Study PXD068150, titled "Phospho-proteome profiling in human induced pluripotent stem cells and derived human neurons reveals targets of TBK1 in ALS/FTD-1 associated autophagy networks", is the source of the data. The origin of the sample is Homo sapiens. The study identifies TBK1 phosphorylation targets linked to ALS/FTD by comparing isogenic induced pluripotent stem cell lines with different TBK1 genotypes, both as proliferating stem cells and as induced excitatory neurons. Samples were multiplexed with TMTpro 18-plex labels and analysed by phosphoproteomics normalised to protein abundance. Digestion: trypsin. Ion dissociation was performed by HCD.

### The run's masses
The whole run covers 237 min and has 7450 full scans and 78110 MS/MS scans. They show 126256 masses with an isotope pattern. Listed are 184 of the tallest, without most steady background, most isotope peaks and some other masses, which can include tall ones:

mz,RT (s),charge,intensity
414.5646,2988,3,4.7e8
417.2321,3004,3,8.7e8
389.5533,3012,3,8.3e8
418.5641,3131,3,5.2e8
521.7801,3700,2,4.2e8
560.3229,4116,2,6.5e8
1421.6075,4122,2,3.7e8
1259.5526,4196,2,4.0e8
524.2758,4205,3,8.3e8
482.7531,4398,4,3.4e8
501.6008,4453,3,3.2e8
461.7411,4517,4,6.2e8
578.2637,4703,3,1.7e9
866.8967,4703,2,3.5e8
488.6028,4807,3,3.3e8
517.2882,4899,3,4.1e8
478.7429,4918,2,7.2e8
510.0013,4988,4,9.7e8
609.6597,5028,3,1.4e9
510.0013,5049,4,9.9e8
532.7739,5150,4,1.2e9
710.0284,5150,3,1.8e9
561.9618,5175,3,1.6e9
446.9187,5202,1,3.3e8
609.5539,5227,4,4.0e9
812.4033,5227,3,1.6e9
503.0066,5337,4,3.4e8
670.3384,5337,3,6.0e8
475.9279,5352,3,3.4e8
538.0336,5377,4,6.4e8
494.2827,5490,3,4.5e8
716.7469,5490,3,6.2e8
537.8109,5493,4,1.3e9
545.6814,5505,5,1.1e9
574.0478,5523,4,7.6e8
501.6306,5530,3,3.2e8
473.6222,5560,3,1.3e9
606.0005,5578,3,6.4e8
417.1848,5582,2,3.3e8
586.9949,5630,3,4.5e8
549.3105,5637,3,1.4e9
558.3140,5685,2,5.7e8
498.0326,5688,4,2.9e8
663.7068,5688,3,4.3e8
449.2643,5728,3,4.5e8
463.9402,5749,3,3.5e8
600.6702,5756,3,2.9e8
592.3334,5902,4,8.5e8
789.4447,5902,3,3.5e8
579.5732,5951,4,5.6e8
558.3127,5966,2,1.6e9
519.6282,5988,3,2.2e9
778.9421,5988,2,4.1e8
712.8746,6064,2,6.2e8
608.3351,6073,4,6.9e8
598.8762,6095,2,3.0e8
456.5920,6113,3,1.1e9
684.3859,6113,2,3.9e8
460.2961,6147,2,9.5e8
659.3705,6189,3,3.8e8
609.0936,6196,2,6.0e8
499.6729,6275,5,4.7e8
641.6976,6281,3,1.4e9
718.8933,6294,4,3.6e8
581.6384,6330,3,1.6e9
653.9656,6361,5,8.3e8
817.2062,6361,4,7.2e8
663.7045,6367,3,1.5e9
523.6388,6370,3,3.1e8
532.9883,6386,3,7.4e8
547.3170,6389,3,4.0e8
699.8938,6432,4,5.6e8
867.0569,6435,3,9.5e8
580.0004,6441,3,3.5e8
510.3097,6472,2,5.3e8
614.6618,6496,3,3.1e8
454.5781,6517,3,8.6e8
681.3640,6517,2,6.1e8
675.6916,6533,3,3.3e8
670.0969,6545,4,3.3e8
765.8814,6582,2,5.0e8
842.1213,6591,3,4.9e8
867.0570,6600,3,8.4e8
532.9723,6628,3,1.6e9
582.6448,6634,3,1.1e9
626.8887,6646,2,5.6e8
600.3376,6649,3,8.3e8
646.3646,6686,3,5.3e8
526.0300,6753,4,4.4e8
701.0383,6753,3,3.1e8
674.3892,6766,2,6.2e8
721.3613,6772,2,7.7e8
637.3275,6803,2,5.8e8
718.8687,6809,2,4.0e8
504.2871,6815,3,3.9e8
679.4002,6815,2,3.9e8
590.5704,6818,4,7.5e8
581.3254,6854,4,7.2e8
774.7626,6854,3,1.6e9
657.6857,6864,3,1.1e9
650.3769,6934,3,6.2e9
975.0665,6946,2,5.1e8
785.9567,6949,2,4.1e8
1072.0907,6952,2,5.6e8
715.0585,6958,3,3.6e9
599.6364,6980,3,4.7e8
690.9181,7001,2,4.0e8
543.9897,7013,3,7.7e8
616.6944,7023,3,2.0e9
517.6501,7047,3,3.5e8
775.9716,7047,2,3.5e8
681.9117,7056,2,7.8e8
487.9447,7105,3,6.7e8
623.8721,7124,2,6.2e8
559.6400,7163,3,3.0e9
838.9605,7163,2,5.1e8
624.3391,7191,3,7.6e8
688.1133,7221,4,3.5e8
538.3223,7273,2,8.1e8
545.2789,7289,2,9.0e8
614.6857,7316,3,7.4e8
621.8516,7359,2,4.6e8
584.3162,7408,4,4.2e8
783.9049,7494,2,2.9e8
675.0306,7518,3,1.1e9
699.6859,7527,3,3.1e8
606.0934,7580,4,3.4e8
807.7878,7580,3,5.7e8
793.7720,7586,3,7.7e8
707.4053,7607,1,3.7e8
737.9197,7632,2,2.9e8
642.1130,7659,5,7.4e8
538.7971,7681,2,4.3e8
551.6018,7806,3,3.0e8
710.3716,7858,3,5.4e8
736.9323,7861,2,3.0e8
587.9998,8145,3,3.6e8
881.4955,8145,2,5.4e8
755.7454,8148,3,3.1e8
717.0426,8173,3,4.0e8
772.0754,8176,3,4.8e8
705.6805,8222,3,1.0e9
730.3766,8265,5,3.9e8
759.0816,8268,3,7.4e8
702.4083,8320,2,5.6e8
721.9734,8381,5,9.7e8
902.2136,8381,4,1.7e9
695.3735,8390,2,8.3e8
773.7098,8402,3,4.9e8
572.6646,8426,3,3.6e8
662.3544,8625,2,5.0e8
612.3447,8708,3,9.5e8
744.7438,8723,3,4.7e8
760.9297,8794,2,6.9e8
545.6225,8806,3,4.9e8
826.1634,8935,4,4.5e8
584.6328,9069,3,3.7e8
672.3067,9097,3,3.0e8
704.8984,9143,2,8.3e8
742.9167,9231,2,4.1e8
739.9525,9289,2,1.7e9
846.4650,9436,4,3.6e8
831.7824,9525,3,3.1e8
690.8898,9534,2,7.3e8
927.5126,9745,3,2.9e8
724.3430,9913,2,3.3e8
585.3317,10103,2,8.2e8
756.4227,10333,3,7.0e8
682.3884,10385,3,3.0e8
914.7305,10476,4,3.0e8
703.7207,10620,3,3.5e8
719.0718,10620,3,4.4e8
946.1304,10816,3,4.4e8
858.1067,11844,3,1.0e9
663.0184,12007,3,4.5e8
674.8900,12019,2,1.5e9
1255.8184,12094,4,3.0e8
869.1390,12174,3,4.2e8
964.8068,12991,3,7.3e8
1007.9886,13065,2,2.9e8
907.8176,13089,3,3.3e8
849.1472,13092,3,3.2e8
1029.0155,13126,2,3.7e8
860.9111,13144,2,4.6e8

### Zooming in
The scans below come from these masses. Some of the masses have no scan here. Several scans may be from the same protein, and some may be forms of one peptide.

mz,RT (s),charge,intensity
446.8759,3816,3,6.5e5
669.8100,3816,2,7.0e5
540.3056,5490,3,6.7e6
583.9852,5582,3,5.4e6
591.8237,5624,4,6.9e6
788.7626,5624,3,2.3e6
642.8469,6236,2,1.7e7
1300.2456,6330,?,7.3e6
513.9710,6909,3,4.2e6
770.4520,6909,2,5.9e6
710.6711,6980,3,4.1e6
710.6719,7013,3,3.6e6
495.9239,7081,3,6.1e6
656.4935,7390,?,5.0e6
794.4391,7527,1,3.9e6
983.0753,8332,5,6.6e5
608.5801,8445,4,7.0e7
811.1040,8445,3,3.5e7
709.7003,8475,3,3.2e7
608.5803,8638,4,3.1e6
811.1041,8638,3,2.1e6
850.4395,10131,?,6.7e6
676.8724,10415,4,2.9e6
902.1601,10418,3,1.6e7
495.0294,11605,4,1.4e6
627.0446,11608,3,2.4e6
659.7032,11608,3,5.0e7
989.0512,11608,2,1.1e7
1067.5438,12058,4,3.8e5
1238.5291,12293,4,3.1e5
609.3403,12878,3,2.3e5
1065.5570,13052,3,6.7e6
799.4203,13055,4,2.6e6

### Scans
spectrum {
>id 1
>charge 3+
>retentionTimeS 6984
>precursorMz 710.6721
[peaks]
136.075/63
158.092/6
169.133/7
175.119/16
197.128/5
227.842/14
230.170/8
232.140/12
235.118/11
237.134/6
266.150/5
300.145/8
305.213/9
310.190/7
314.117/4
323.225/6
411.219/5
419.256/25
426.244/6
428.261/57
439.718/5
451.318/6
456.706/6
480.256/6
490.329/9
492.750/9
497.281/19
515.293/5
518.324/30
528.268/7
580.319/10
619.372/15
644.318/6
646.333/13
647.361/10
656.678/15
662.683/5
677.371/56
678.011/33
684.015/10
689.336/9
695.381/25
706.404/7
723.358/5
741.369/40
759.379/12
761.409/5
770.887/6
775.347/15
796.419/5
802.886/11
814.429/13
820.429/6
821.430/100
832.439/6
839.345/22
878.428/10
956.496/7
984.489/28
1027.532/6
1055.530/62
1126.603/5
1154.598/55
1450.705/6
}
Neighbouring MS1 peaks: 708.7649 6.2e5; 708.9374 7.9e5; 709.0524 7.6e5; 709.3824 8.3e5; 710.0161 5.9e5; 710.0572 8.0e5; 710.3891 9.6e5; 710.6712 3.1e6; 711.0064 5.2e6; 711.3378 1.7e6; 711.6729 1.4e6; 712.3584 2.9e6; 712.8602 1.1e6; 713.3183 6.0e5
Best hit: (tmtpro)-NVTSDYAVHPM(ox)S(ph)PVGR (confident)
Annotated peaks: 136.075 [immonium Y] | 158.092 [y1-NH3] | 169.133 [internal PV-CO] | 175.119 [y1] | 197.128 [internal PV] | 232.140 [y2] | 235.118 [internal HP] | 237.134 [internal VH] | 305.213 [intact tag] | 419.256 [b1] | 428.261 [y4] | 439.718 [y8-H3PO4²⁺] | 490.329 [a2] | 497.281 [y5-H3PO4] | 518.324 [b2] | 619.372 [b3] | 644.318 [y6-H3PO4] | 646.333 [b9²⁺] | 678.011 [precursor-H3PO4³⁺] | 689.336 [precursor-CH4SO³⁺] | 706.404 [b4] | 741.369 [y7-H3PO4] | 775.347 [y7-CH4SO] | 802.886 [b12-H3PO4²⁺] | 821.430 [b5] | 839.345 [y7] | 878.428 [y8-H3PO4] | 956.496 [a6] | 984.489 [b6] | 1027.532 [a7] | 1055.530 [b7] | 1126.603 [a8] | 1154.598 [b8]

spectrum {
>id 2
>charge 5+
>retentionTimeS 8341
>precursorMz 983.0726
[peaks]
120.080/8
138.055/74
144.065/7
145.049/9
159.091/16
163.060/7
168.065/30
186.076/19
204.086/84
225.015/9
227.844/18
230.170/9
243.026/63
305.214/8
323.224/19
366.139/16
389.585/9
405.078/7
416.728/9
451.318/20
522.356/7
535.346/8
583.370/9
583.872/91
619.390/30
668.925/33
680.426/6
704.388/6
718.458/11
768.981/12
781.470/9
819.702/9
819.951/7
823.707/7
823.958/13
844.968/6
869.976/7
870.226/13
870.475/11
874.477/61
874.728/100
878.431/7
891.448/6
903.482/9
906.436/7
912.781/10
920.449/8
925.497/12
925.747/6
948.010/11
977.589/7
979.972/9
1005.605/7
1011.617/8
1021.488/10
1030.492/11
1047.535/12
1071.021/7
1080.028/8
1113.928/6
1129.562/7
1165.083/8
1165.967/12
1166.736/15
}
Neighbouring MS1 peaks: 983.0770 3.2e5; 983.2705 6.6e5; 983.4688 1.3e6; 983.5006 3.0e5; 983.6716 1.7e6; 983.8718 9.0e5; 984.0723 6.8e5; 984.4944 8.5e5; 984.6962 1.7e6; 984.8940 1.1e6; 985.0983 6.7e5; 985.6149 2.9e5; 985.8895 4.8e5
Best hit: no peptide assigned

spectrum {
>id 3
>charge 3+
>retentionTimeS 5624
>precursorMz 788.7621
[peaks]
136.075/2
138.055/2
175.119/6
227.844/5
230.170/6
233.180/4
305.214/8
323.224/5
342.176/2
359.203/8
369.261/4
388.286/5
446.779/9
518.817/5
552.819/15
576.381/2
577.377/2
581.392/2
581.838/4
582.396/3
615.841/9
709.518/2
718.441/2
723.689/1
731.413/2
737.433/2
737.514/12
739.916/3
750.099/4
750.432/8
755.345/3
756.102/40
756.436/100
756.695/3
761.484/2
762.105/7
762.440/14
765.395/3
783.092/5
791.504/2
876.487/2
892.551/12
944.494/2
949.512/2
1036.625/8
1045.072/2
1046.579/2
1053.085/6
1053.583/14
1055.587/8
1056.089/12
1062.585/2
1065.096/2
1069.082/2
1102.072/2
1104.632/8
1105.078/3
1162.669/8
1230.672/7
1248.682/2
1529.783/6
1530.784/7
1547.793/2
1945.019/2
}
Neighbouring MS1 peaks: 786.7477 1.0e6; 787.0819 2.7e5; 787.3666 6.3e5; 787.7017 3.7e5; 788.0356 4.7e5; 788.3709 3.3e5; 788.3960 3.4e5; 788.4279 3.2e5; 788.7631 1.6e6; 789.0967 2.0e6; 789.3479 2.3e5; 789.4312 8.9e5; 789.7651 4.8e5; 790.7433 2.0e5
Best hit: (tmtpro)-K(tmtpro)PSDGS(ph)PDTK(tmtpro)PSR (confident)
Annotated peaks: 175.119 [y1] | 305.214 [intact tag] | 342.176 [y3-NH3] | 359.203 [y3] | 369.261 [b1²⁺] | 446.779 [y5²⁺] | 518.817 [b4²⁺] | 552.819 [y7²⁺] | 581.838 [b6-H3PO4²⁺] | 615.841 [y9-H3PO4²⁺] | 709.518 [a1] | 718.441 [internal TK(tmtpro)PS] | 737.514 [b1] | 756.102 [precursor-H3PO4³⁺] | 756.436 [precursor-H3PO4³⁺ iso1] | 765.395 [y12-H3PO4²⁺] | 783.092 [precursor-NH3³⁺] | 791.504 [y4] | 892.551 [y5] | 1036.625 [b4] | 1104.632 [y7] | 1162.669 [b6-H3PO4] | 1230.672 [y9-H3PO4] | 1529.783 [y12-H3PO4] | 1530.784 [y12-H3PO4 iso1]

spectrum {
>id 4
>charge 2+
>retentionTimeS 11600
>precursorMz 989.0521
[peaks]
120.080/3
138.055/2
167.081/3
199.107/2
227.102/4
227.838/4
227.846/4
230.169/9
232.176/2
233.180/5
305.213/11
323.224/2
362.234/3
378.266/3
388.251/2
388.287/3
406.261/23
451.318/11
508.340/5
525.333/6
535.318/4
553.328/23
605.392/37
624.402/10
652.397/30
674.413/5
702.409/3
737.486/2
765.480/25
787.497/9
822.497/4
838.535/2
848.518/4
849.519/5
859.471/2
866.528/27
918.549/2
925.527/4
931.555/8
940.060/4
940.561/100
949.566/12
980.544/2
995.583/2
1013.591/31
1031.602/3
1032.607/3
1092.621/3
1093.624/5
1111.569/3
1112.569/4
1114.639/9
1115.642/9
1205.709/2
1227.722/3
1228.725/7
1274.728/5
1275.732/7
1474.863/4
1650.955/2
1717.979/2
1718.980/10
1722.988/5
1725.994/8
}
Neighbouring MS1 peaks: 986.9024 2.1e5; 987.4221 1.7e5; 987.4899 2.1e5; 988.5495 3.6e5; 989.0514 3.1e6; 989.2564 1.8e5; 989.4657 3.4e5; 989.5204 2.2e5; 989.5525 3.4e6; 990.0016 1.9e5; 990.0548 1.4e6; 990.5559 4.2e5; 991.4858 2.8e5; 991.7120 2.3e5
Best hit: (tmtpro)-TFVLTPELS(ph)PGK(tmtpro) (confident)
Annotated peaks: 120.080 [immonium F] | 199.107 [internal TP] | 227.102 [internal PE] | 305.213 [intact tag] | 378.266 [a1] | 406.261 [b1] | 451.318 [y1] | 508.340 [y2] | 525.333 [a2] | 535.318 [b2-H2O] | 553.328 [b2] | 605.392 [y3] | 624.402 [a3] | 652.397 [b3] | 674.413 [y4-H3PO4] | 737.486 [a4] | 765.480 [b4] | 787.497 [y5-H3PO4] | 838.535 [a5] | 848.518 [b5-H2O] | 866.528 [b5] | 940.060 [precursor-H3PO4²⁺] | 1013.591 [y7-H3PO4] | 1092.621 [b7] | 1111.569 [y7] | 1114.639 [y8-H3PO4] | 1115.642 [y8-H3PO4 iso1] | 1205.709 [b8] | 1227.722 [y9-H3PO4] | 1274.728 [b9-H3PO4] | 1275.732 [b9-H3PO4 iso1]

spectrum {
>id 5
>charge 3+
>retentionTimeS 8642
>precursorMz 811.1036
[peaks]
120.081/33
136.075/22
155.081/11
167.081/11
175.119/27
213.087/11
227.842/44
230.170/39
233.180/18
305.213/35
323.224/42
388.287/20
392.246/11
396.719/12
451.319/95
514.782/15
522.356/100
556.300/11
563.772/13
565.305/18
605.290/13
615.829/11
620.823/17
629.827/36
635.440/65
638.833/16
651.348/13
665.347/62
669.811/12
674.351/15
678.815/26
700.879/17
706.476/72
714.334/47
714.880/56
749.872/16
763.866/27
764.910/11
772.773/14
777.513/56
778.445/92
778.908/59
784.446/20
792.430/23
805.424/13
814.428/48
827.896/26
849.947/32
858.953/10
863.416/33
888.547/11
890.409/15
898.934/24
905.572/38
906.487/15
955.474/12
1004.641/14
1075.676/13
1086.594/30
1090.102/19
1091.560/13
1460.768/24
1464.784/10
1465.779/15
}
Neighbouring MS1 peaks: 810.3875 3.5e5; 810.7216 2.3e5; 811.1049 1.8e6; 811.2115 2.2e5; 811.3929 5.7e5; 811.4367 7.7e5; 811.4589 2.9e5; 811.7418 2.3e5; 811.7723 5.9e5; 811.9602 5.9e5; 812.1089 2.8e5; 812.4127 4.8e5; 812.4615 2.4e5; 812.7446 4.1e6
Best hit: (tmtpro)-FRS(ph)DVHTEAVQAALAK(tmtpro) (confident)
Annotated peaks: 120.081 [immonium F] | 305.213 [intact tag] | 396.719 [b4-H3PO4²⁺] | 451.319 [y1] | 514.782 [b6-H3PO4²⁺] | 522.356 [y2] | 563.772 [b6²⁺] | 565.305 [b7-H3PO4²⁺] | 605.290 [b7-H2O²⁺] | 629.827 [b8-H3PO4²⁺] | 635.440 [y3] | 665.347 [b9-H3PO4²⁺] | 669.811 [b8-H2O²⁺] | 678.815 [b8²⁺] | 706.476 [y4] | 714.334 [b9²⁺] | 714.880 [b10-H3PO4²⁺] | 763.866 [b10²⁺] | 777.513 [y5] | 778.445 [precursor-H3PO4³⁺] | 778.908 [b11-H3PO4²⁺] | 792.430 [b4-H3PO4] | 805.424 [precursor-NH3³⁺] | 814.428 [b12-H3PO4²⁺] | 827.896 [b11²⁺] | 849.947 [b13-H3PO4²⁺] | 863.416 [b12²⁺] | 888.547 [y6-NH3] | 890.409 [b4] | 898.934 [b13²⁺] | 905.572 [y6] | 906.487 [b14-H3PO4²⁺] | 955.474 [b14²⁺] | 1004.641 [y7] | 1075.676 [y8]

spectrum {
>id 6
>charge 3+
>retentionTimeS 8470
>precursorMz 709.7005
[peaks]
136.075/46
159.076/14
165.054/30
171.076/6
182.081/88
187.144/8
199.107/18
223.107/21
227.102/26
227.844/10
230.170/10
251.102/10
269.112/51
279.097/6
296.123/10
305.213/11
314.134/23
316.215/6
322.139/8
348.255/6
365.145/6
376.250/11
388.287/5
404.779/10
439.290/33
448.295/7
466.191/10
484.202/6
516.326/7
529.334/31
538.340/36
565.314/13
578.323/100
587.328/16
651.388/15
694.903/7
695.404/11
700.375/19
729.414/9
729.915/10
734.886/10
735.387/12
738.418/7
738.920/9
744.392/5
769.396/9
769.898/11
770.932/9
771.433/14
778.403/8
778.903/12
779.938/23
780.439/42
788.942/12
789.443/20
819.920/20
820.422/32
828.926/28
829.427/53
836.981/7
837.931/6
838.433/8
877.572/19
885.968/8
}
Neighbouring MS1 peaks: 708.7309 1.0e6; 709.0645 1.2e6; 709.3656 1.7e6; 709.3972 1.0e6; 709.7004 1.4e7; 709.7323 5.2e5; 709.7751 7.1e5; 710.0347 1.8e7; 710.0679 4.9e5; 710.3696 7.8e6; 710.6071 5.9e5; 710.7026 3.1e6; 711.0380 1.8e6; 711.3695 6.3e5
Best hit: (tmtpro)-AK(tmtpro)S(ph)PTPESSTIASY (leaning); alternatively (tmtpro)-AK(tmtpro)SPT(ph)PESSTIASY (doubtful)
The site of the modification is ambiguous.
Annotated peaks for the leading candidate: 136.075 [immonium Y] | 159.076 [internal AS] | 182.081 [y1] | 199.107 [internal PT] | 227.102 [internal PE] | 251.102 [y2-H2O] | 269.112 [y2] | 296.123 [internal PES-H2O] | 305.213 [intact tag] | 314.134 [internal PES] | 322.139 [y3-H2O] | 348.255 [a1] | 376.250 [b1] | 404.779 [b2²⁺] | 439.290 [b3-H3PO4²⁺] | 538.340 [b5-H3PO4²⁺] | 578.323 [b5-H2O²⁺] | 587.328 [b5²⁺] | 651.388 [b7-H3PO4²⁺] | 694.903 [b8-H3PO4²⁺] | 695.404 [b8-H3PO4²⁺ iso1] | 700.375 [b7²⁺] | 734.886 [b8-H2O²⁺] | 735.387 [b8-H2O²⁺ iso1] | 738.418 [b9-H3PO4²⁺] | 738.920 [b9-H3PO4²⁺ iso1] | 778.403 [b9-H2O²⁺] | 778.903 [b9-H2O²⁺ iso1] | 788.942 [b10-H3PO4²⁺] | 789.443 [b10-H3PO4²⁺ iso1] | 828.926 [b10-H2O²⁺] | 829.427 [b10-H2O²⁺ iso1] | 837.931 [b10²⁺] | 838.433 [b10²⁺ iso1] | 877.572 [b3-H3PO4] | 885.968 [b11-NH3²⁺]

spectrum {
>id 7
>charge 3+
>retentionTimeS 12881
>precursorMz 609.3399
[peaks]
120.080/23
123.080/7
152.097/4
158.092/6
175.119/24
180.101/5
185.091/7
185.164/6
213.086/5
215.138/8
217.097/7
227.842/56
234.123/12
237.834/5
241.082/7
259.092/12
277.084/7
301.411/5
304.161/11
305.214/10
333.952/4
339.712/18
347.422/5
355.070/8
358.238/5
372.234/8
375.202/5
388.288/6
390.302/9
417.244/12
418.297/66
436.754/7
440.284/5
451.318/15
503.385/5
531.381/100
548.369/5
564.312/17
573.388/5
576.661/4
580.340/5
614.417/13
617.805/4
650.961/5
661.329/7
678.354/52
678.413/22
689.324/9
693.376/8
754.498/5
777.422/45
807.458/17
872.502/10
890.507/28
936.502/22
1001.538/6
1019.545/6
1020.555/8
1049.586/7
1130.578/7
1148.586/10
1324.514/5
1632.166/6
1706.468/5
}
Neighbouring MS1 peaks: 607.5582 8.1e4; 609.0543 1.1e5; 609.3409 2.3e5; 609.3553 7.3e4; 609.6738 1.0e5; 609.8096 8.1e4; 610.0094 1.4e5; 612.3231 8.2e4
Best hit: (tmtpro)-LLM(ox)EELVNFIER (confident)
Annotated peaks: 120.080 [immonium F] | 158.092 [y1-NH3] | 175.119 [y1] | 241.082 [internal EE-H2O] | 259.092 [internal EE] | 277.084 [internal M(ox)E] | 304.161 [y2] | 305.214 [intact tag] | 375.202 [internal NFI] | 390.302 [a1] | 417.244 [y3] | 418.297 [b1] | 436.754 [y7-H2O²⁺] | 503.385 [a2] | 531.381 [b2] | 564.312 [y4] | 614.417 [b3-CH4SO] | 661.329 [y5-NH3] | 678.354 [y5] | 678.413 [b3] | 777.422 [y6] | 807.458 [b4] | 872.502 [y7-H2O] | 890.507 [y7] | 936.502 [b5] | 1001.538 [y8-H2O] | 1019.545 [y8] | 1020.555 [y8 iso1] | 1049.586 [b6] | 1130.578 [y9-H2O] | 1148.586 [y9]

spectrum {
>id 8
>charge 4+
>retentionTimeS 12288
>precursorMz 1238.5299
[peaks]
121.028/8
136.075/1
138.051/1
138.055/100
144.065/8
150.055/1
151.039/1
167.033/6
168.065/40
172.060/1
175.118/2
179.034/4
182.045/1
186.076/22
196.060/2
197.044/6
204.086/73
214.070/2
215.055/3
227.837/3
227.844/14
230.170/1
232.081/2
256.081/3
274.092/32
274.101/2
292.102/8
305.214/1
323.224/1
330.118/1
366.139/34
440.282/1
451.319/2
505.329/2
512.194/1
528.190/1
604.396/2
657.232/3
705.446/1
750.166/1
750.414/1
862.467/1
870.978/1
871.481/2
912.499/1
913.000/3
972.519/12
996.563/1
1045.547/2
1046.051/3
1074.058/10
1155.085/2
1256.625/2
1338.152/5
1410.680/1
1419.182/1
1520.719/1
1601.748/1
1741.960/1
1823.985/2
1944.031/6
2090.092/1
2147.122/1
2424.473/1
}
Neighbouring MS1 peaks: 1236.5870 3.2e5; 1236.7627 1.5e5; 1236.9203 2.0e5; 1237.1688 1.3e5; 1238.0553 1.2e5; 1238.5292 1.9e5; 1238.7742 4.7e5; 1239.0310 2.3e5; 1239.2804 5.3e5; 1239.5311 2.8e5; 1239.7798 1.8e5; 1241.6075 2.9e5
Best hit: unidentified

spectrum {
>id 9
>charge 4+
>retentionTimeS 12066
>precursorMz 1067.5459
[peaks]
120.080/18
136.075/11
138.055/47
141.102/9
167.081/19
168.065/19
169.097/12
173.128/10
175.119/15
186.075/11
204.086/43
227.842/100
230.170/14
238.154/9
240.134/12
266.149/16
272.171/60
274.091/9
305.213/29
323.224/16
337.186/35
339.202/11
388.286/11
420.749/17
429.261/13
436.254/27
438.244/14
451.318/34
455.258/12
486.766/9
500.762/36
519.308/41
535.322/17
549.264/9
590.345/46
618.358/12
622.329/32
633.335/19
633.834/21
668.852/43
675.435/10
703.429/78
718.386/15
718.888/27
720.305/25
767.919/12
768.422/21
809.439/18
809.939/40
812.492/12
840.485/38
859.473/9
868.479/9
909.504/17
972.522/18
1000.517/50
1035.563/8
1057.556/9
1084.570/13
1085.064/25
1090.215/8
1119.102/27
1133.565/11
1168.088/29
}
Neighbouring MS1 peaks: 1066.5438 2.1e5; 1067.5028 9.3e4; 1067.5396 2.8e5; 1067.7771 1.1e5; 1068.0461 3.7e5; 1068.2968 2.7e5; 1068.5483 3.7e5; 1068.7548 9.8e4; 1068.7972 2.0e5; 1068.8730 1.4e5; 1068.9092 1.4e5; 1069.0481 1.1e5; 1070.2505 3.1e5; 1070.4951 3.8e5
Best hit: (tmtpro)-VDALHC(cam)PPAAVVTVTPS(ph)PEGVFSSLQAK(tmtpro)PSPS(ph)PR (doubtful); alternatively (tmtpro)-VDALHC(cam)PPAAVVT(ph)VTPSPEGVFSSLQAK(tmtpro)PSPS(ph)PR (doubtful); alternatively (tmtpro)-VDALHC(cam)PPAAVVTVT(ph)PSPEGVFSSLQAK(tmtpro)PSPS(ph)PR (doubtful)
The site of the modification is ambiguous.
Annotated peaks for the leading candidate: 120.080 [immonium F] | 141.102 [internal PA-CO] | 169.097 [internal PA] | 175.119 [y1] | 240.134 [internal PAA] | 266.149 [internal PPA] | 272.171 [y2] | 305.213 [intact tag] | 337.186 [internal PPAA] | 339.202 [internal PAAV] | 420.749 [b5²⁺] | 436.254 [internal PPAAV] | 438.244 [y4-H3PO4] | 500.762 [b6²⁺] | 519.308 [b2] | 535.322 [internal PPAAVV] | 590.345 [b3] | 622.329 [y6-H3PO4] | 633.335 [b9²⁺] | 633.834 [b9²⁺ iso1] | 668.852 [b10²⁺] | 675.435 [a4] | 703.429 [b4] | 718.386 [b11²⁺] | 720.305 [y6] | 767.919 [b12²⁺] | 768.422 [b12²⁺ iso1] | 809.439 [b13-H2O²⁺] | 812.492 [a5] | 840.485 [b5] | 909.504 [b15-H2O²⁺] | 972.522 [a6] | 1000.517 [b6] | 1035.563 [y17-H3PO4²⁺]

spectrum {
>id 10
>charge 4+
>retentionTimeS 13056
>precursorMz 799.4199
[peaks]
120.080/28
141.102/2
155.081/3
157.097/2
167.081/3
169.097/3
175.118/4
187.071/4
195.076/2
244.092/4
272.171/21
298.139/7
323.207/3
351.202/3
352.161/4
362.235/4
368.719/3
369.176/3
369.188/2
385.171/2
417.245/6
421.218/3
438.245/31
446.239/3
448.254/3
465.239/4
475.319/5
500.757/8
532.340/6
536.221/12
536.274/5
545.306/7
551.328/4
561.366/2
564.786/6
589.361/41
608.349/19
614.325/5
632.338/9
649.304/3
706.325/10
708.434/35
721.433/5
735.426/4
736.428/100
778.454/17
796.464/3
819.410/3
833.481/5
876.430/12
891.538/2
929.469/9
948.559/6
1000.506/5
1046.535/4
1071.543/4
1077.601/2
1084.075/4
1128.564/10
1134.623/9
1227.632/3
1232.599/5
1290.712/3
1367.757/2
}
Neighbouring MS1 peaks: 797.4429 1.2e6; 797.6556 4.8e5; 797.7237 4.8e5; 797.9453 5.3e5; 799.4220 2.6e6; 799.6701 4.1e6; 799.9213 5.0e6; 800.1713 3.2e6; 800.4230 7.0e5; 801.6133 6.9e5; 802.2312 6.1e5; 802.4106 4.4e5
Best hit: (tmtpro)-GLGGFPPPPGVSPAEAAGVGEGLGLGLPS(ph)PR (confident)
Annotated peaks: 120.080 [immonium F] | 141.102 [internal PA-CO] | 155.081 [internal PG] | 157.097 [internal GV] | 169.097 [internal PA] | 175.118 [y1] | 187.071 [internal GE] | 244.092 [internal GEG] | 272.171 [y2] | 298.139 [internal PAE] | 351.202 [internal PPGV] | 362.235 [b1] | 369.176 [internal PAEA] | 385.171 [internal SPAE] | 438.245 [y4-H3PO4] | 446.239 [internal PPPPG] | 448.254 [internal PPPGV] | 475.319 [b2] | 532.340 [b3] | 536.221 [y4] | 545.306 [internal PPPPGV] | 551.328 [y5-H3PO4] | 561.366 [a4] | 589.361 [b4] | 608.349 [y6-H3PO4] | 649.304 [y5] | 706.325 [y6] | 708.434 [a5] | 721.433 [y7-H3PO4] | 736.428 [b5] | 778.454 [y8-H3PO4] | 819.410 [y7] | 833.481 [b6] | 876.430 [y8] | 891.538 [y9-H3PO4] | 948.559 [y10-H3PO4] | 1046.535 [y10] | 1077.601 [y11-H3PO4] | 1084.075 [y24-H3PO4²⁺] | 1134.623 [y12-H3PO4] | 1232.599 [y12] | 1290.712 [y14-H3PO4] | 1367.757 [b12]

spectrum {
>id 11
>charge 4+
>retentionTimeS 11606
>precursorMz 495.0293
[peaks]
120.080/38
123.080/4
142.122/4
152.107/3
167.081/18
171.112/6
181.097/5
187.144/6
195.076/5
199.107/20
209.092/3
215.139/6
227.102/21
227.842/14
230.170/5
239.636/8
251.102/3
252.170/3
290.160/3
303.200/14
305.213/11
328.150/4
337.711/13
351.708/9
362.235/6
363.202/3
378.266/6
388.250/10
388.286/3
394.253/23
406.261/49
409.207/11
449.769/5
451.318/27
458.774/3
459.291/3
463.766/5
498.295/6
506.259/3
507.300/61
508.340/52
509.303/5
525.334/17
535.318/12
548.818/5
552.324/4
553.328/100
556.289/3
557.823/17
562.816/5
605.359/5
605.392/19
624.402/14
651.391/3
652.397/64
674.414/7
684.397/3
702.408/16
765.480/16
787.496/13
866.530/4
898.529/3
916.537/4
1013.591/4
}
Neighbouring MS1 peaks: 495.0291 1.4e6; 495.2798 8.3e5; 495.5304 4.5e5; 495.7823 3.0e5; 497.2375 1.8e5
Same neutral mass as scan 4, at another charge and at about the same time. Shared peaks include scan 4's b1, b2, b3, b4, b5, y1, y2 and y3.
Best hit: (tmtpro)-TFVLTPELS(ph)PGK(tmtpro) (confident)
Annotated peaks: 120.080 [immonium F] | 171.112 [internal TP-CO] | 181.097 [internal TP-H2O] | 187.144 [internal LT-CO] | 199.107 [internal TP] | 209.092 [internal PE-H2O] | 215.139 [internal LT] | 227.102 [internal PE] | 303.200 [y3²⁺] | 305.213 [intact tag] | 328.150 [internal TPE] | 337.711 [y4-H3PO4²⁺] | 378.266 [a1] | 394.253 [y5-H3PO4²⁺] | 406.261 [b1] | 451.318 [y1] | 458.774 [y6-H3PO4²⁺] | 507.300 [y7-H3PO4²⁺] | 508.340 [y2] | 525.334 [a2] | 535.318 [b2-H2O] | 553.328 [b2] | 556.289 [y7²⁺] | 557.823 [y8-H3PO4²⁺] | 605.392 [y3] | 624.402 [a3] | 652.397 [b3] | 674.414 [y4-H3PO4] | 765.480 [b4] | 787.496 [y5-H3PO4] | 866.530 [b5] | 916.537 [y6-H3PO4] | 1013.591 [y7-H3PO4]

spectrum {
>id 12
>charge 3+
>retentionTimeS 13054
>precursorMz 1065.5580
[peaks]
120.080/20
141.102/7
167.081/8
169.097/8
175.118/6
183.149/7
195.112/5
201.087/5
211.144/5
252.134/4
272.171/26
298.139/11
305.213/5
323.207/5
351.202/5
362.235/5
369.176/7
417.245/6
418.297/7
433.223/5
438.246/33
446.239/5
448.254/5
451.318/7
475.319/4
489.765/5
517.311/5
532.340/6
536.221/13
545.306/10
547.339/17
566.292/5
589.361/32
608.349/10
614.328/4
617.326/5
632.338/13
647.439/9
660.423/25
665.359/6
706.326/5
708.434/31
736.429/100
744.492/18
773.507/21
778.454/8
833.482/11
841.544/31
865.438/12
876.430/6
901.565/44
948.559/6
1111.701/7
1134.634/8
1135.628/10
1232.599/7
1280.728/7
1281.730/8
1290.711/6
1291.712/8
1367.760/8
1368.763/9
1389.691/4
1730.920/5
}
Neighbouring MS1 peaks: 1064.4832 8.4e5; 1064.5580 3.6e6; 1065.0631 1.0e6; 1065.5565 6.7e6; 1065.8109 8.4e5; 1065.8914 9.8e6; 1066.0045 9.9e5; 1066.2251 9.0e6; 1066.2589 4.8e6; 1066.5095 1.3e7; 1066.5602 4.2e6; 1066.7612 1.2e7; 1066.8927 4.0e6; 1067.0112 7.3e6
The same neutral mass as scan 10, in a different charge state and at about the same time. Recurring here: that scan's b6, b12, y1, y2, y4, y6, y8 and y12.
Best hit: (tmtpro)-GLGGFPPPPGVSPAEAAGVGEGLGLGLPS(ph)PR (confident)
Annotated peaks: 120.080 [immonium F] | 141.102 [internal PA-CO] | 169.097 [internal PA] | 175.118 [y1] | 183.149 [internal LP-CO] | 195.112 [internal PP] | 201.087 [internal AE] | 211.144 [internal LP] | 252.134 [internal PPG] | 272.171 [y2] | 298.139 [internal PAE] | 305.213 [intact tag] | 351.202 [internal PPGV] | 362.235 [b1] | 369.176 [internal PAEA] | 438.246 [y4-H3PO4] | 446.239 [internal PPPPG] | 448.254 [internal PPPGV] | 475.319 [b2] | 532.340 [b3] | 536.221 [y4] | 545.306 [internal PPPPGV] | 589.361 [b4] | 608.349 [y6-H3PO4] | 706.326 [y6] | 708.434 [a5] | 736.429 [b5] | 778.454 [y8-H3PO4] | 833.482 [b6] | 876.430 [y8] | 948.559 [y10-H3PO4] | 1232.599 [y12] | 1280.728 [b11] | 1281.730 [b11 iso1] | 1290.711 [y14-H3PO4] | 1291.712 [y14-H3PO4 iso1] | 1367.760 [b12] | 1368.763 [b12 iso1]

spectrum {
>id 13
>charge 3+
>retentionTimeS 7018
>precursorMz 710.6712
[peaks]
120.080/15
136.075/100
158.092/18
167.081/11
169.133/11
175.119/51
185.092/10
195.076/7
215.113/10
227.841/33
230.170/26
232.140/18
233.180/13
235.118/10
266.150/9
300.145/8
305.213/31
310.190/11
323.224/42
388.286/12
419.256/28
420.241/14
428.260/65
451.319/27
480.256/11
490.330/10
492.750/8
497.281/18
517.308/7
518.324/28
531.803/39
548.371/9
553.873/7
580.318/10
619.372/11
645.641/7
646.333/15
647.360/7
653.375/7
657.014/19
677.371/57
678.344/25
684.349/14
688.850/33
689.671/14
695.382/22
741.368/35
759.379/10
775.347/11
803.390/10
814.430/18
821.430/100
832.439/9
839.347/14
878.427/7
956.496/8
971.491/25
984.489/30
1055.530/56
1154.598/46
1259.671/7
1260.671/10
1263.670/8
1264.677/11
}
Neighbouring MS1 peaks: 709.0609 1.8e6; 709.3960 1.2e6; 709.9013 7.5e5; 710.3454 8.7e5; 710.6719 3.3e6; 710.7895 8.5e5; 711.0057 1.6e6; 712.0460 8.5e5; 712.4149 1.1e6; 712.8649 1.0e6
The same precursor as scan 1. Shared peaks include scan 1's b6, b7, b8, b9²⁺, y1, y2, y4 and y7.
Best hit: (tmtpro)-NVTSDYAVHPM(ox)S(ph)PVGR (confident)
Annotated peaks: 136.075 [immonium Y] | 158.092 [y1-NH3] | 175.119 [y1] | 215.113 [y2-NH3] | 232.140 [y2] | 235.118 [internal HP] | 305.213 [intact tag] | 419.256 [b1] | 428.260 [y4] | 490.330 [a2] | 497.281 [y5-H3PO4] | 518.324 [b2] | 619.372 [b3] | 646.333 [b9²⁺] | 741.368 [y7-H3PO4] | 775.347 [y7-CH4SO] | 821.430 [b5] | 839.347 [y7] | 878.427 [y8-H3PO4] | 956.496 [a6] | 984.489 [b6] | 1055.530 [b7] | 1154.598 [b8]

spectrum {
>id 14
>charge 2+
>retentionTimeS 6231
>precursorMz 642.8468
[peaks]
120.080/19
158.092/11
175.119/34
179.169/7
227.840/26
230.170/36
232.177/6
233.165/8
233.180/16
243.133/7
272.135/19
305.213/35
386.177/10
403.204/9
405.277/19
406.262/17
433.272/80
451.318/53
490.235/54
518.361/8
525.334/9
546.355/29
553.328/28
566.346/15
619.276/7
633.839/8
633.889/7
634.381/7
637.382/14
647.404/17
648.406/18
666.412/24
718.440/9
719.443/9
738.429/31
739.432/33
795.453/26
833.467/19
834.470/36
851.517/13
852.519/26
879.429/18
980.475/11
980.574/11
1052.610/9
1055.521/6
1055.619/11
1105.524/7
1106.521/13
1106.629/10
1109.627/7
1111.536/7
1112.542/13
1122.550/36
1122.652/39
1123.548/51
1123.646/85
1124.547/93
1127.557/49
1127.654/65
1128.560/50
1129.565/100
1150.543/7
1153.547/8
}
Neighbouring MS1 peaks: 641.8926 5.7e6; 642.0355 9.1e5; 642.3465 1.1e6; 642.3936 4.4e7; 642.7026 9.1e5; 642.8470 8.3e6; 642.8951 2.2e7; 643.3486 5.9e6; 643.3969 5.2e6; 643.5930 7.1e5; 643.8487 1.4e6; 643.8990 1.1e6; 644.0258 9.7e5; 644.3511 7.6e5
Best hit: (tmtpro)-TFIESNNR (confident)
Annotated peaks: 120.080 [immonium F] | 158.092 [y1-NH3] | 175.119 [y1] | 272.135 [y2-NH3] | 305.213 [intact tag] | 386.177 [y3-NH3] | 403.204 [y3] | 406.262 [b1] | 490.235 [y4] | 525.334 [a2] | 553.328 [b2] | 619.276 [y5] | 633.839 [precursor-H2O²⁺] | 648.406 [b3-H2O] | 666.412 [b3] | 795.453 [b4] | 879.429 [y7]

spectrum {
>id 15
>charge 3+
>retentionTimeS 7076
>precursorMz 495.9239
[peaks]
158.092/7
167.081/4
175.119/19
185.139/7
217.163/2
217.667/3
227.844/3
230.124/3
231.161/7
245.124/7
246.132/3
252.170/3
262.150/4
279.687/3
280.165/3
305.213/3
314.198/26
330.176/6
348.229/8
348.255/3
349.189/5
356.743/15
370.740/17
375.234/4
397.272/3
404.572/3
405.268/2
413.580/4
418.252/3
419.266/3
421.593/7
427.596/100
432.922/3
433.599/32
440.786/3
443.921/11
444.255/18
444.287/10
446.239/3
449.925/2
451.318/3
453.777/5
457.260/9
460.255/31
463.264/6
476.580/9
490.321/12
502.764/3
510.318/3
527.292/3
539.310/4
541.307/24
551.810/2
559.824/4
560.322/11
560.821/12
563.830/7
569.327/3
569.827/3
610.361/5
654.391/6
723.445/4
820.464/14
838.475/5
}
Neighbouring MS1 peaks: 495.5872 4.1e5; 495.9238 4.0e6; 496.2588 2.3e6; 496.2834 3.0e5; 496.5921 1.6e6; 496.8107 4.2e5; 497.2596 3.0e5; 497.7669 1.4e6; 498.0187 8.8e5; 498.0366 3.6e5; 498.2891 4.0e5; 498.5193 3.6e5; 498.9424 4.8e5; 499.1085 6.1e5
Best hit: (tmtpro)-RPAPS(ph)PFSSR (doubtful)
Annotated peaks: 158.092 [y1-NH3] | 175.119 [y1] | 231.161 [b1²⁺] | 245.124 [y2-NH3] | 262.150 [y2] | 279.687 [b2²⁺] | 305.213 [intact tag] | 463.264 [precursor-H3PO4³⁺]

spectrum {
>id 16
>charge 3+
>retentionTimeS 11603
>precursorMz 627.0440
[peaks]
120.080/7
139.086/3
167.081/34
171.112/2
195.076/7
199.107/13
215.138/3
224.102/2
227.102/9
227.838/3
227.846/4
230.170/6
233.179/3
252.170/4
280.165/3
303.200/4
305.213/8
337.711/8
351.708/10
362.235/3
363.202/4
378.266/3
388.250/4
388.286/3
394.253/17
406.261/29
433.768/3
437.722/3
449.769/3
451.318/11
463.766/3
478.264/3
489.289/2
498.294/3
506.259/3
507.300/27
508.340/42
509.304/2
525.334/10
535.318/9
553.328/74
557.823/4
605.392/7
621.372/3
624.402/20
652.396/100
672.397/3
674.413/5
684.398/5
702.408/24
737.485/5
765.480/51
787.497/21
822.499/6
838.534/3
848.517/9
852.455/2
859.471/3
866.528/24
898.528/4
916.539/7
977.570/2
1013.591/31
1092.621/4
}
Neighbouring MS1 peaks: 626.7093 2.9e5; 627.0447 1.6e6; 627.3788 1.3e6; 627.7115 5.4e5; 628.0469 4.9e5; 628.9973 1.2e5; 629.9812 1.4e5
Relative to scan 11, the neutral mass is about 97.98 Da lighter. Recurring here: that scan's b2, b3, b4, b5, y1, y2, y3 and y3²⁺. Moved by the same mass, divided by the ion's charge: that scan's y7²⁺ to 507.300.
Best hit: (tmtpro)-TFVLTPELS(-h2o)PGK(tmtpro) (fairly confident)
Annotated peaks: 120.080 [immonium F] | 139.086 [internal S(-h2o)P-CO] | 167.081 [internal S(-h2o)P] | 171.112 [internal TP-CO] | 199.107 [internal TP] | 215.138 [internal LT] | 224.102 [internal S(-h2o)PG] | 227.102 [internal PE] | 280.165 [internal LS(-h2o)P] | 303.200 [y3²⁺] | 305.213 [intact tag] | 337.711 [y4²⁺] | 378.266 [a1] | 394.253 [y5²⁺] | 406.261 [b1] | 449.769 [y6-H2O²⁺] | 451.318 [y1] | 498.294 [y7-H2O²⁺] | 506.259 [internal PELS(-h2o)P] | 507.300 [y7²⁺] | 508.340 [y2] | 525.334 [a2] | 535.318 [b2-H2O] | 553.328 [b2] | 557.823 [y8²⁺] | 605.392 [y3] | 621.372 [precursor-NH3³⁺] | 624.402 [a3] | 652.396 [b3] | 674.413 [y4] | 737.485 [a4] | 765.480 [b4] | 787.497 [y5] | 838.534 [a5] | 848.517 [b5-H2O] | 866.528 [b5] | 898.528 [y6-H2O] | 916.539 [y6] | 1013.591 [y7] | 1092.621 [b7]

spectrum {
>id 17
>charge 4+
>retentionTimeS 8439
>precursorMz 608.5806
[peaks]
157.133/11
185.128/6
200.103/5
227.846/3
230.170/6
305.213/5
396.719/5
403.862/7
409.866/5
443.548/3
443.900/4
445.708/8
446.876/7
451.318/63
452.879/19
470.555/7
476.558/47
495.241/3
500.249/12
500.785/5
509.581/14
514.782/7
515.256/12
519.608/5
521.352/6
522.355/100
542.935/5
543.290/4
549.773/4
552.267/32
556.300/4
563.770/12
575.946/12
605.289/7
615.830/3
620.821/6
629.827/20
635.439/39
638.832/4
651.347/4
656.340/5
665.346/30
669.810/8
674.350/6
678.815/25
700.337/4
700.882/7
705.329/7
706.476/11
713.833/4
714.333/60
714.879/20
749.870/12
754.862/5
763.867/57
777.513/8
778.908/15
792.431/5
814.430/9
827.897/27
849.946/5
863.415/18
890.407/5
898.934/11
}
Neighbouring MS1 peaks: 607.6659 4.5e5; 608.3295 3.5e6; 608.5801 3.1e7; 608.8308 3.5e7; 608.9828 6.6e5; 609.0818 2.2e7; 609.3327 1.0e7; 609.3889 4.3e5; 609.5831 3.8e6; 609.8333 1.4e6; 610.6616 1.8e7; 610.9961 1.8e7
Same neutral mass as scan 5, at another charge, but 3 min earlier. The peaks in common include scan 5's b11²⁺, b12²⁺, b13²⁺, y1, y2, y3, y4 and y5.
Best hit: (tmtpro)-FRS(ph)DVHTEAVQAALAK(tmtpro) (confident)
Annotated peaks: 157.133 [internal AL-CO] | 185.128 [internal AL] | 200.103 [internal QA] | 305.213 [intact tag] | 396.719 [b4-H3PO4²⁺] | 409.866 [b7³⁺] | 445.708 [b4²⁺] | 451.318 [y1] | 452.879 [b8³⁺] | 476.558 [b9³⁺] | 495.241 [b5²⁺] | 509.581 [b10³⁺] | 514.782 [b6-H3PO4²⁺] | 522.355 [y2] | 552.267 [b11³⁺] | 563.770 [b6²⁺] | 575.946 [b12³⁺] | 605.289 [b7-H2O²⁺] | 629.827 [b8-H3PO4²⁺] | 635.439 [y3] | 665.346 [b9-H3PO4²⁺] | 669.810 [b8-H2O²⁺] | 678.815 [b8²⁺] | 705.329 [b9-H2O²⁺] | 706.476 [y4] | 714.333 [b9²⁺] | 714.879 [b10-H3PO4²⁺] | 754.862 [b10-H2O²⁺] | 763.867 [b10²⁺] | 777.513 [y5] | 778.908 [b11-H3PO4²⁺] | 792.431 [b4-H3PO4] | 814.430 [b12-H3PO4²⁺] | 827.897 [b11²⁺] | 849.946 [b13-H3PO4²⁺] | 863.415 [b12²⁺] | 890.407 [b4] | 898.934 [b13²⁺]

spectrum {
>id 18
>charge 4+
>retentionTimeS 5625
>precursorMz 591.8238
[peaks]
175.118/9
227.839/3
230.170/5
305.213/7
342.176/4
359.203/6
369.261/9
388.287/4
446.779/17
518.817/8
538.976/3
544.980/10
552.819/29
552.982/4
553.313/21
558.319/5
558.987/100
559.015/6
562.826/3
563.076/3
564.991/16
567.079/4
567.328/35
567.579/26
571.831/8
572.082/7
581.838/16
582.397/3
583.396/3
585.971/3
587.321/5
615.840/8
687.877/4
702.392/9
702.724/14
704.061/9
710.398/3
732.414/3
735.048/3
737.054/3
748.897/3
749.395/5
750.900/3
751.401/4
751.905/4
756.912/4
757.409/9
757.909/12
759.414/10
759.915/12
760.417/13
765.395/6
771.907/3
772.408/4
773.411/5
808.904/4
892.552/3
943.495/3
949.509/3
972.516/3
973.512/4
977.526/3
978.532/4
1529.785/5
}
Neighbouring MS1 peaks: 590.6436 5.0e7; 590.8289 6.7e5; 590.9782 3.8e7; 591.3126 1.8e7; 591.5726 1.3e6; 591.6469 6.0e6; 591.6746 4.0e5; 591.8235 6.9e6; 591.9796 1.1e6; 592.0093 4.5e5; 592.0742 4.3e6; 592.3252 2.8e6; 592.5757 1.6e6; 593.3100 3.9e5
The same neutral mass as scan 3, in a different charge state and at about the same time. The peaks in common include that scan's b1²⁺, b4²⁺, y1, y3, y5, y5²⁺ and y7²⁺.
Best hit: (tmtpro)-K(tmtpro)PSDGS(ph)PDTK(tmtpro)PSR (confident)
Annotated peaks: 175.118 [y1] | 305.213 [intact tag] | 342.176 [y3-NH3] | 359.203 [y3] | 369.261 [b1²⁺] | 446.779 [y5²⁺] | 518.817 [b4²⁺] | 552.819 [y7²⁺] | 567.328 [precursor-H3PO4⁴⁺] | 567.579 [precursor-H3PO4⁴⁺ iso1] | 581.838 [b6-H3PO4²⁺] | 587.321 [precursor-H2O⁴⁺] | 615.840 [y9-H3PO4²⁺] | 687.877 [b8-H3PO4²⁺] | 765.395 [y12-H3PO4²⁺] | 892.552 [y5] | 1529.785 [y12-H3PO4]

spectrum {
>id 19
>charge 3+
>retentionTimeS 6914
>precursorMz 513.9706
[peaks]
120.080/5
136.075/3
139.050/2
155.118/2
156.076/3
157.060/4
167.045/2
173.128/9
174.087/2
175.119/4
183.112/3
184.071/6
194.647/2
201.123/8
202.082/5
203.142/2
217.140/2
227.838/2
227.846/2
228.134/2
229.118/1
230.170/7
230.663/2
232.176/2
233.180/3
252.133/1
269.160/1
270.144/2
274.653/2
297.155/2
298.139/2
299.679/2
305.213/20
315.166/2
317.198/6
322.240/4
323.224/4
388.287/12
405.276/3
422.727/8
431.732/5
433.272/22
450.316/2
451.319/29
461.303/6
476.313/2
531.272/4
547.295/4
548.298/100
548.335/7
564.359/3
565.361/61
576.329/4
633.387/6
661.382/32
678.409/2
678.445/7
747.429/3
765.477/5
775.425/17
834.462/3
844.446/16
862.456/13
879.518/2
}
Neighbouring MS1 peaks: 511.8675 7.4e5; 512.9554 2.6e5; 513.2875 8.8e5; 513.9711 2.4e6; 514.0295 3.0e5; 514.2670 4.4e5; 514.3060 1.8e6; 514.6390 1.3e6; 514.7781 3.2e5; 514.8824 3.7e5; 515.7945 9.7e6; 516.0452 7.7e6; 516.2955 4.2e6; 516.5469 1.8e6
Best hit: (tmtpro)-QDINSLNK(tmtpro) (confident)
Annotated peaks: 173.128 [internal SL-CO] | 174.087 [internal NS-CO] | 183.112 [internal SL-H2O] | 184.071 [internal NS-H2O] | 201.123 [internal SL] | 202.082 [internal NS] | 228.134 [internal IN] | 229.118 [internal DI] | 297.155 [internal INS-H2O] | 305.213 [intact tag] | 315.166 [internal INS] | 405.276 [a1] | 433.272 [b1] | 451.319 [y1] | 531.272 [b2-NH3] | 548.298 [b2] | 548.335 [y2-NH3] | 565.361 [y2] | 633.387 [a3] | 661.382 [b3] | 678.445 [y3] | 747.429 [a4] | 765.477 [y4] | 775.425 [b4] | 834.462 [a5] | 844.446 [b5-H2O] | 862.456 [b5] | 879.518 [y5]

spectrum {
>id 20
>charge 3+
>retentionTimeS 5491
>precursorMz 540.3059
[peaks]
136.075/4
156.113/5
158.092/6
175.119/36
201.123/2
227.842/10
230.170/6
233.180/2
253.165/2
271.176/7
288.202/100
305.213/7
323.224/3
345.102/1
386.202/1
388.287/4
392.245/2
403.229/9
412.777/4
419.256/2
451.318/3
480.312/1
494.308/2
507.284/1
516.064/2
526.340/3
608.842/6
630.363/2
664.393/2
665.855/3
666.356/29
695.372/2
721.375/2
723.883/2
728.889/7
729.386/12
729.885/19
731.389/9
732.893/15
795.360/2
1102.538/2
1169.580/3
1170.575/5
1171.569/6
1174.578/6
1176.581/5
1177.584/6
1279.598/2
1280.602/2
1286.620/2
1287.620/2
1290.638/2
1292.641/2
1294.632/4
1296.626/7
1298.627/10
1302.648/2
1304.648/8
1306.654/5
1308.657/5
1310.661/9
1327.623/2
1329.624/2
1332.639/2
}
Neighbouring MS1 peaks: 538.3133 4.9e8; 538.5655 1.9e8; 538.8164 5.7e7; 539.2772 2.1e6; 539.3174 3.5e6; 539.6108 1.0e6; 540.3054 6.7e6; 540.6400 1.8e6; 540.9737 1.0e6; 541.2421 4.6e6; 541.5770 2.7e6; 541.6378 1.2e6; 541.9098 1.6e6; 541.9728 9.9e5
Best hit: (tmtpro)-SK(tmtpro)YNDDIR (confident)
Annotated peaks: 136.075 [immonium Y] | 158.092 [y1-NH3] | 175.119 [y1] | 271.176 [y2-NH3] | 288.202 [y2] | 305.213 [intact tag] | 345.102 [internal NDD] | 386.202 [y3-NH3] | 392.245 [b1] | 403.229 [y3] | 412.777 [b2²⁺] | 494.308 [b3²⁺] | 608.842 [b5²⁺] | 666.356 [b6²⁺] | 795.360 [y6]

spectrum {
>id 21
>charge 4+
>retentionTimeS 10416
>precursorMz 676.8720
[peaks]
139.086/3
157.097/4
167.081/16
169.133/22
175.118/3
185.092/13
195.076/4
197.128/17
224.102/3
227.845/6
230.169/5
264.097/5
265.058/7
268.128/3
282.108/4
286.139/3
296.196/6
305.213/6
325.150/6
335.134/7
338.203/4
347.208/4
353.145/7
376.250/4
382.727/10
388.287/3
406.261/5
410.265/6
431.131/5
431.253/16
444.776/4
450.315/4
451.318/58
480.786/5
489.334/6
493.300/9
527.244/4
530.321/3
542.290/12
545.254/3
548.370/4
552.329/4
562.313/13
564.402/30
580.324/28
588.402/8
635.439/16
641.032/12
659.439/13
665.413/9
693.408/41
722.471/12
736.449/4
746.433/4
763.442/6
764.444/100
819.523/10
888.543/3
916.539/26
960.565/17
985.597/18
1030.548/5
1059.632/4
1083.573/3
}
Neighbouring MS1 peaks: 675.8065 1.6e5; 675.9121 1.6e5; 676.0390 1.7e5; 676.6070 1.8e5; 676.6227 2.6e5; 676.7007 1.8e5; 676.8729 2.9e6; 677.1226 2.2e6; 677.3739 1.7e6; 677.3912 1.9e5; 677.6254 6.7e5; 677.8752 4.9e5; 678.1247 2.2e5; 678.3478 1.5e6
Best hit: (tmtpro)-TSSLAPVVGTTTTTPS(ph)PSAIK(tmtpro) (confident)
Annotated peaks: 157.097 [internal VG] | 167.081 [internal PS-H2O] | 169.133 [internal PV-CO] | 185.092 [internal PS] | 197.128 [internal PV] | 265.058 [internal PS(ph)] | 296.196 [internal PVV] | 305.213 [intact tag] | 406.261 [b1] | 410.265 [y5²⁺] | 444.776 [y6-H3PO4²⁺] | 451.318 [y1] | 542.290 [y7²⁺] | 552.329 [a3] | 562.313 [b3-H2O] | 564.402 [y2] | 580.324 [b3] | 635.439 [y3] | 665.413 [a4] | 693.408 [b4] | 722.471 [y4] | 736.449 [a5] | 746.433 [b5-H2O] | 764.444 [b5] | 819.523 [y5] | 888.543 [y6-H3PO4] | 960.565 [b7] | 985.597 [y7-H3PO4] | 1059.632 [b8] | 1083.573 [y7]

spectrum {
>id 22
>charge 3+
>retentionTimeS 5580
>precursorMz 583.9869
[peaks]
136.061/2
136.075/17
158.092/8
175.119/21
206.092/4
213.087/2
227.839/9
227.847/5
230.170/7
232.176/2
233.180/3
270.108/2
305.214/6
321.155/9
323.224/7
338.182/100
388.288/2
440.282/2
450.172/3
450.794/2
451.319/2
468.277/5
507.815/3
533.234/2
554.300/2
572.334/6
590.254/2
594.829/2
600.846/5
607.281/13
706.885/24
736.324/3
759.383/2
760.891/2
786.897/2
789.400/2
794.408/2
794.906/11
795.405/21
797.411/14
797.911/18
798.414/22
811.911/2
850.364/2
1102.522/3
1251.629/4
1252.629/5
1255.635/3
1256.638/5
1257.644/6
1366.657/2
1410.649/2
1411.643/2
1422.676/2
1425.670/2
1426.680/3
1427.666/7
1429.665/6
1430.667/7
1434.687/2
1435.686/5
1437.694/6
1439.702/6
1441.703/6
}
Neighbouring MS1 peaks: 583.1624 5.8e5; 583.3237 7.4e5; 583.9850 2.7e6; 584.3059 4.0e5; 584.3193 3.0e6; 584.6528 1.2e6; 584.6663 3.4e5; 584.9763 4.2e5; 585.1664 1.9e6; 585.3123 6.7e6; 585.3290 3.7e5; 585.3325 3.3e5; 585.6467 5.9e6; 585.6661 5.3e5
Best hit: (tmtpro)-YK(tmtpro)NEGPDYR (confident)
Annotated peaks: 136.075 [immonium Y] | 158.092 [y1-NH3] | 175.119 [y1] | 213.087 [internal PD] | 270.108 [internal GPD] | 305.214 [intact tag] | 321.155 [y2-NH3] | 338.182 [y2] | 440.282 [a1] | 450.794 [b2²⁺] | 468.277 [b1] | 507.815 [b3²⁺] | 533.234 [y4-NH3] | 572.334 [b4²⁺] | 590.254 [y5-NH3] | 600.846 [b5²⁺] | 607.281 [y5] | 706.885 [b7²⁺] | 736.324 [y6] | 850.364 [y7]

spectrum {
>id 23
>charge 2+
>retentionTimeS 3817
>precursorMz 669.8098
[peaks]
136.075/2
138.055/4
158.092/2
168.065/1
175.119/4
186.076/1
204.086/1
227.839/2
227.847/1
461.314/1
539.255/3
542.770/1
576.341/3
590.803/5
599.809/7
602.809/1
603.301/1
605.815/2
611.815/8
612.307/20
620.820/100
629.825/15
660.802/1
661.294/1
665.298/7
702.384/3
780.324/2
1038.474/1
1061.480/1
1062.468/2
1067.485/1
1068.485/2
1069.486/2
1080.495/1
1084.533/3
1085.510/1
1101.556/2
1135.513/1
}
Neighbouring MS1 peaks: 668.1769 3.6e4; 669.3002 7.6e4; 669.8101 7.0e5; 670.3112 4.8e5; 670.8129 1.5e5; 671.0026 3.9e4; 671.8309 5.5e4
Best hit: (tmtpro)-RDGS(ph)YGSGR (confident)
Annotated peaks: 136.075 [immonium Y] | 158.092 [y1-NH3] | 175.119 [y1] | 461.314 [b1] | 539.255 [y5] | 576.341 [b2] | 620.820 [precursor-H3PO4²⁺] | 660.802 [precursor-H2O²⁺] | 661.294 [precursor-NH3²⁺] | 665.298 [y7-H3PO4] | 702.384 [b4-H3PO4] | 780.324 [y8-H3PO4]

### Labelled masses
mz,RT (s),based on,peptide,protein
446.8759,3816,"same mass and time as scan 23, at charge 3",(tmtpro)-RDGS(ph)YGSGR,SRSF4
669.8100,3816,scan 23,(tmtpro)-RDGS(ph)YGSGR,SRSF4
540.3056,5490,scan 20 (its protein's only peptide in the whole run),(tmtpro)-SK(tmtpro)YNDDIR,FIS1 (rests on one peptide)
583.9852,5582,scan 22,(tmtpro)-YK(tmtpro)NEGPDYR,PLEKHA5
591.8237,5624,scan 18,(tmtpro)-K(tmtpro)PSDGS(ph)PDTK(tmtpro)PSR,PRCC
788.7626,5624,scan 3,(tmtpro)-K(tmtpro)PSDGS(ph)PDTK(tmtpro)PSR,PRCC
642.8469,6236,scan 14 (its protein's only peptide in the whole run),(tmtpro)-TFIESNNR,BNC2 (rests on one peptide)
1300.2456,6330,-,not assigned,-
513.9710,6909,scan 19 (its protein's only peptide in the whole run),(tmtpro)-QDINSLNK(tmtpro),STX5 (rests on one peptide)
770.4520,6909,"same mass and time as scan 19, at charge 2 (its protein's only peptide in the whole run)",(tmtpro)-QDINSLNK(tmtpro),STX5 (rests on one peptide)
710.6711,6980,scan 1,(tmtpro)-NVTSDYAVHPM(ox)S(ph)PVGR,PLEKHA5
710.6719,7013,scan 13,(tmtpro)-NVTSDYAVHPM(ox)S(ph)PVGR,PLEKHA5
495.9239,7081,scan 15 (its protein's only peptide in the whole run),(tmtpro)-RPAPS(ph)PFSSR (only a guess),"ATG2B, if the peptide is right (rests on one peptide)"
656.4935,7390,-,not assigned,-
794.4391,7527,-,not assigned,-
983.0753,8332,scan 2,not assigned,-
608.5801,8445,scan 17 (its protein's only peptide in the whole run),(tmtpro)-FRS(ph)DVHTEAVQAALAK(tmtpro),DIP2A (rests on one peptide)
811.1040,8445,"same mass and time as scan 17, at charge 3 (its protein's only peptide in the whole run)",(tmtpro)-FRS(ph)DVHTEAVQAALAK(tmtpro),DIP2A (rests on one peptide)
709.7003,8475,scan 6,(tmtpro)-AK(tmtpro)S(ph)PTPESSTIASY (site uncertain),PLEKHA5
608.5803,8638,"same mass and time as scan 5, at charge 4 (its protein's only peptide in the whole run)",(tmtpro)-FRS(ph)DVHTEAVQAALAK(tmtpro),DIP2A (rests on one peptide)
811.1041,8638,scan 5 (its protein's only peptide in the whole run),(tmtpro)-FRS(ph)DVHTEAVQAALAK(tmtpro),DIP2A (rests on one peptide)
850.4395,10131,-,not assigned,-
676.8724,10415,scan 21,(tmtpro)-TSSLAPVVGTTTTTPS(ph)PSAIK(tmtpro),PRCC
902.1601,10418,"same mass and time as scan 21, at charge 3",(tmtpro)-TSSLAPVVGTTTTTPS(ph)PSAIK(tmtpro),PRCC
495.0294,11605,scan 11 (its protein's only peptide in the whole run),(tmtpro)-TFVLTPELS(ph)PGK(tmtpro),MTBP (rests on one peptide)
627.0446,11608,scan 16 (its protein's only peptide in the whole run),(tmtpro)-TFVLTPELS(-h2o)PGK(tmtpro),MTBP (rests on one peptide)
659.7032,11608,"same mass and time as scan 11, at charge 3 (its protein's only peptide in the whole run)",(tmtpro)-TFVLTPELS(ph)PGK(tmtpro),MTBP (rests on one peptide)
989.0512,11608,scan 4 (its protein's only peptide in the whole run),(tmtpro)-TFVLTPELS(ph)PGK(tmtpro),MTBP (rests on one peptide)
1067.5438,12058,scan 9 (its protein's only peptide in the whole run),(tmtpro)-VDALHC(cam)PPAAVVTVTPS(ph)PEGVFSSLQAK(tmtpro)PSPS(ph)PR (site uncertain),ANKRD11 (rests on one peptide)
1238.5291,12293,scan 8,not assigned,-
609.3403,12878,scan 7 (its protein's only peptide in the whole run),(tmtpro)-LLM(ox)EELVNFIER,INTS9 (rests on one peptide)
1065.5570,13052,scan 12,(tmtpro)-GLGGFPPPPGVSPAEAAGVGEGLGLGLPS(ph)PR,PRCC
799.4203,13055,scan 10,(tmtpro)-GLGGFPPPPGVSPAEAAGVGEGLGLGLPS(ph)PR,PRCC

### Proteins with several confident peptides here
- Scans 1, 6, 13 and 22: 3 peptides of Pleckstrin homology domain-containing family A member 5 (PLEKHA5, Q9HAU0). These scans cover residues 129-144, 797-805 and 853-866 of its 1116 residues.
- Scans 3, 10, 12, 18 and 21: 3 peptides of Proline-rich protein PRCC (PRCC, Q92733). These scans cover residues 86-116, 207-219 and 226-246 of its 491 residues.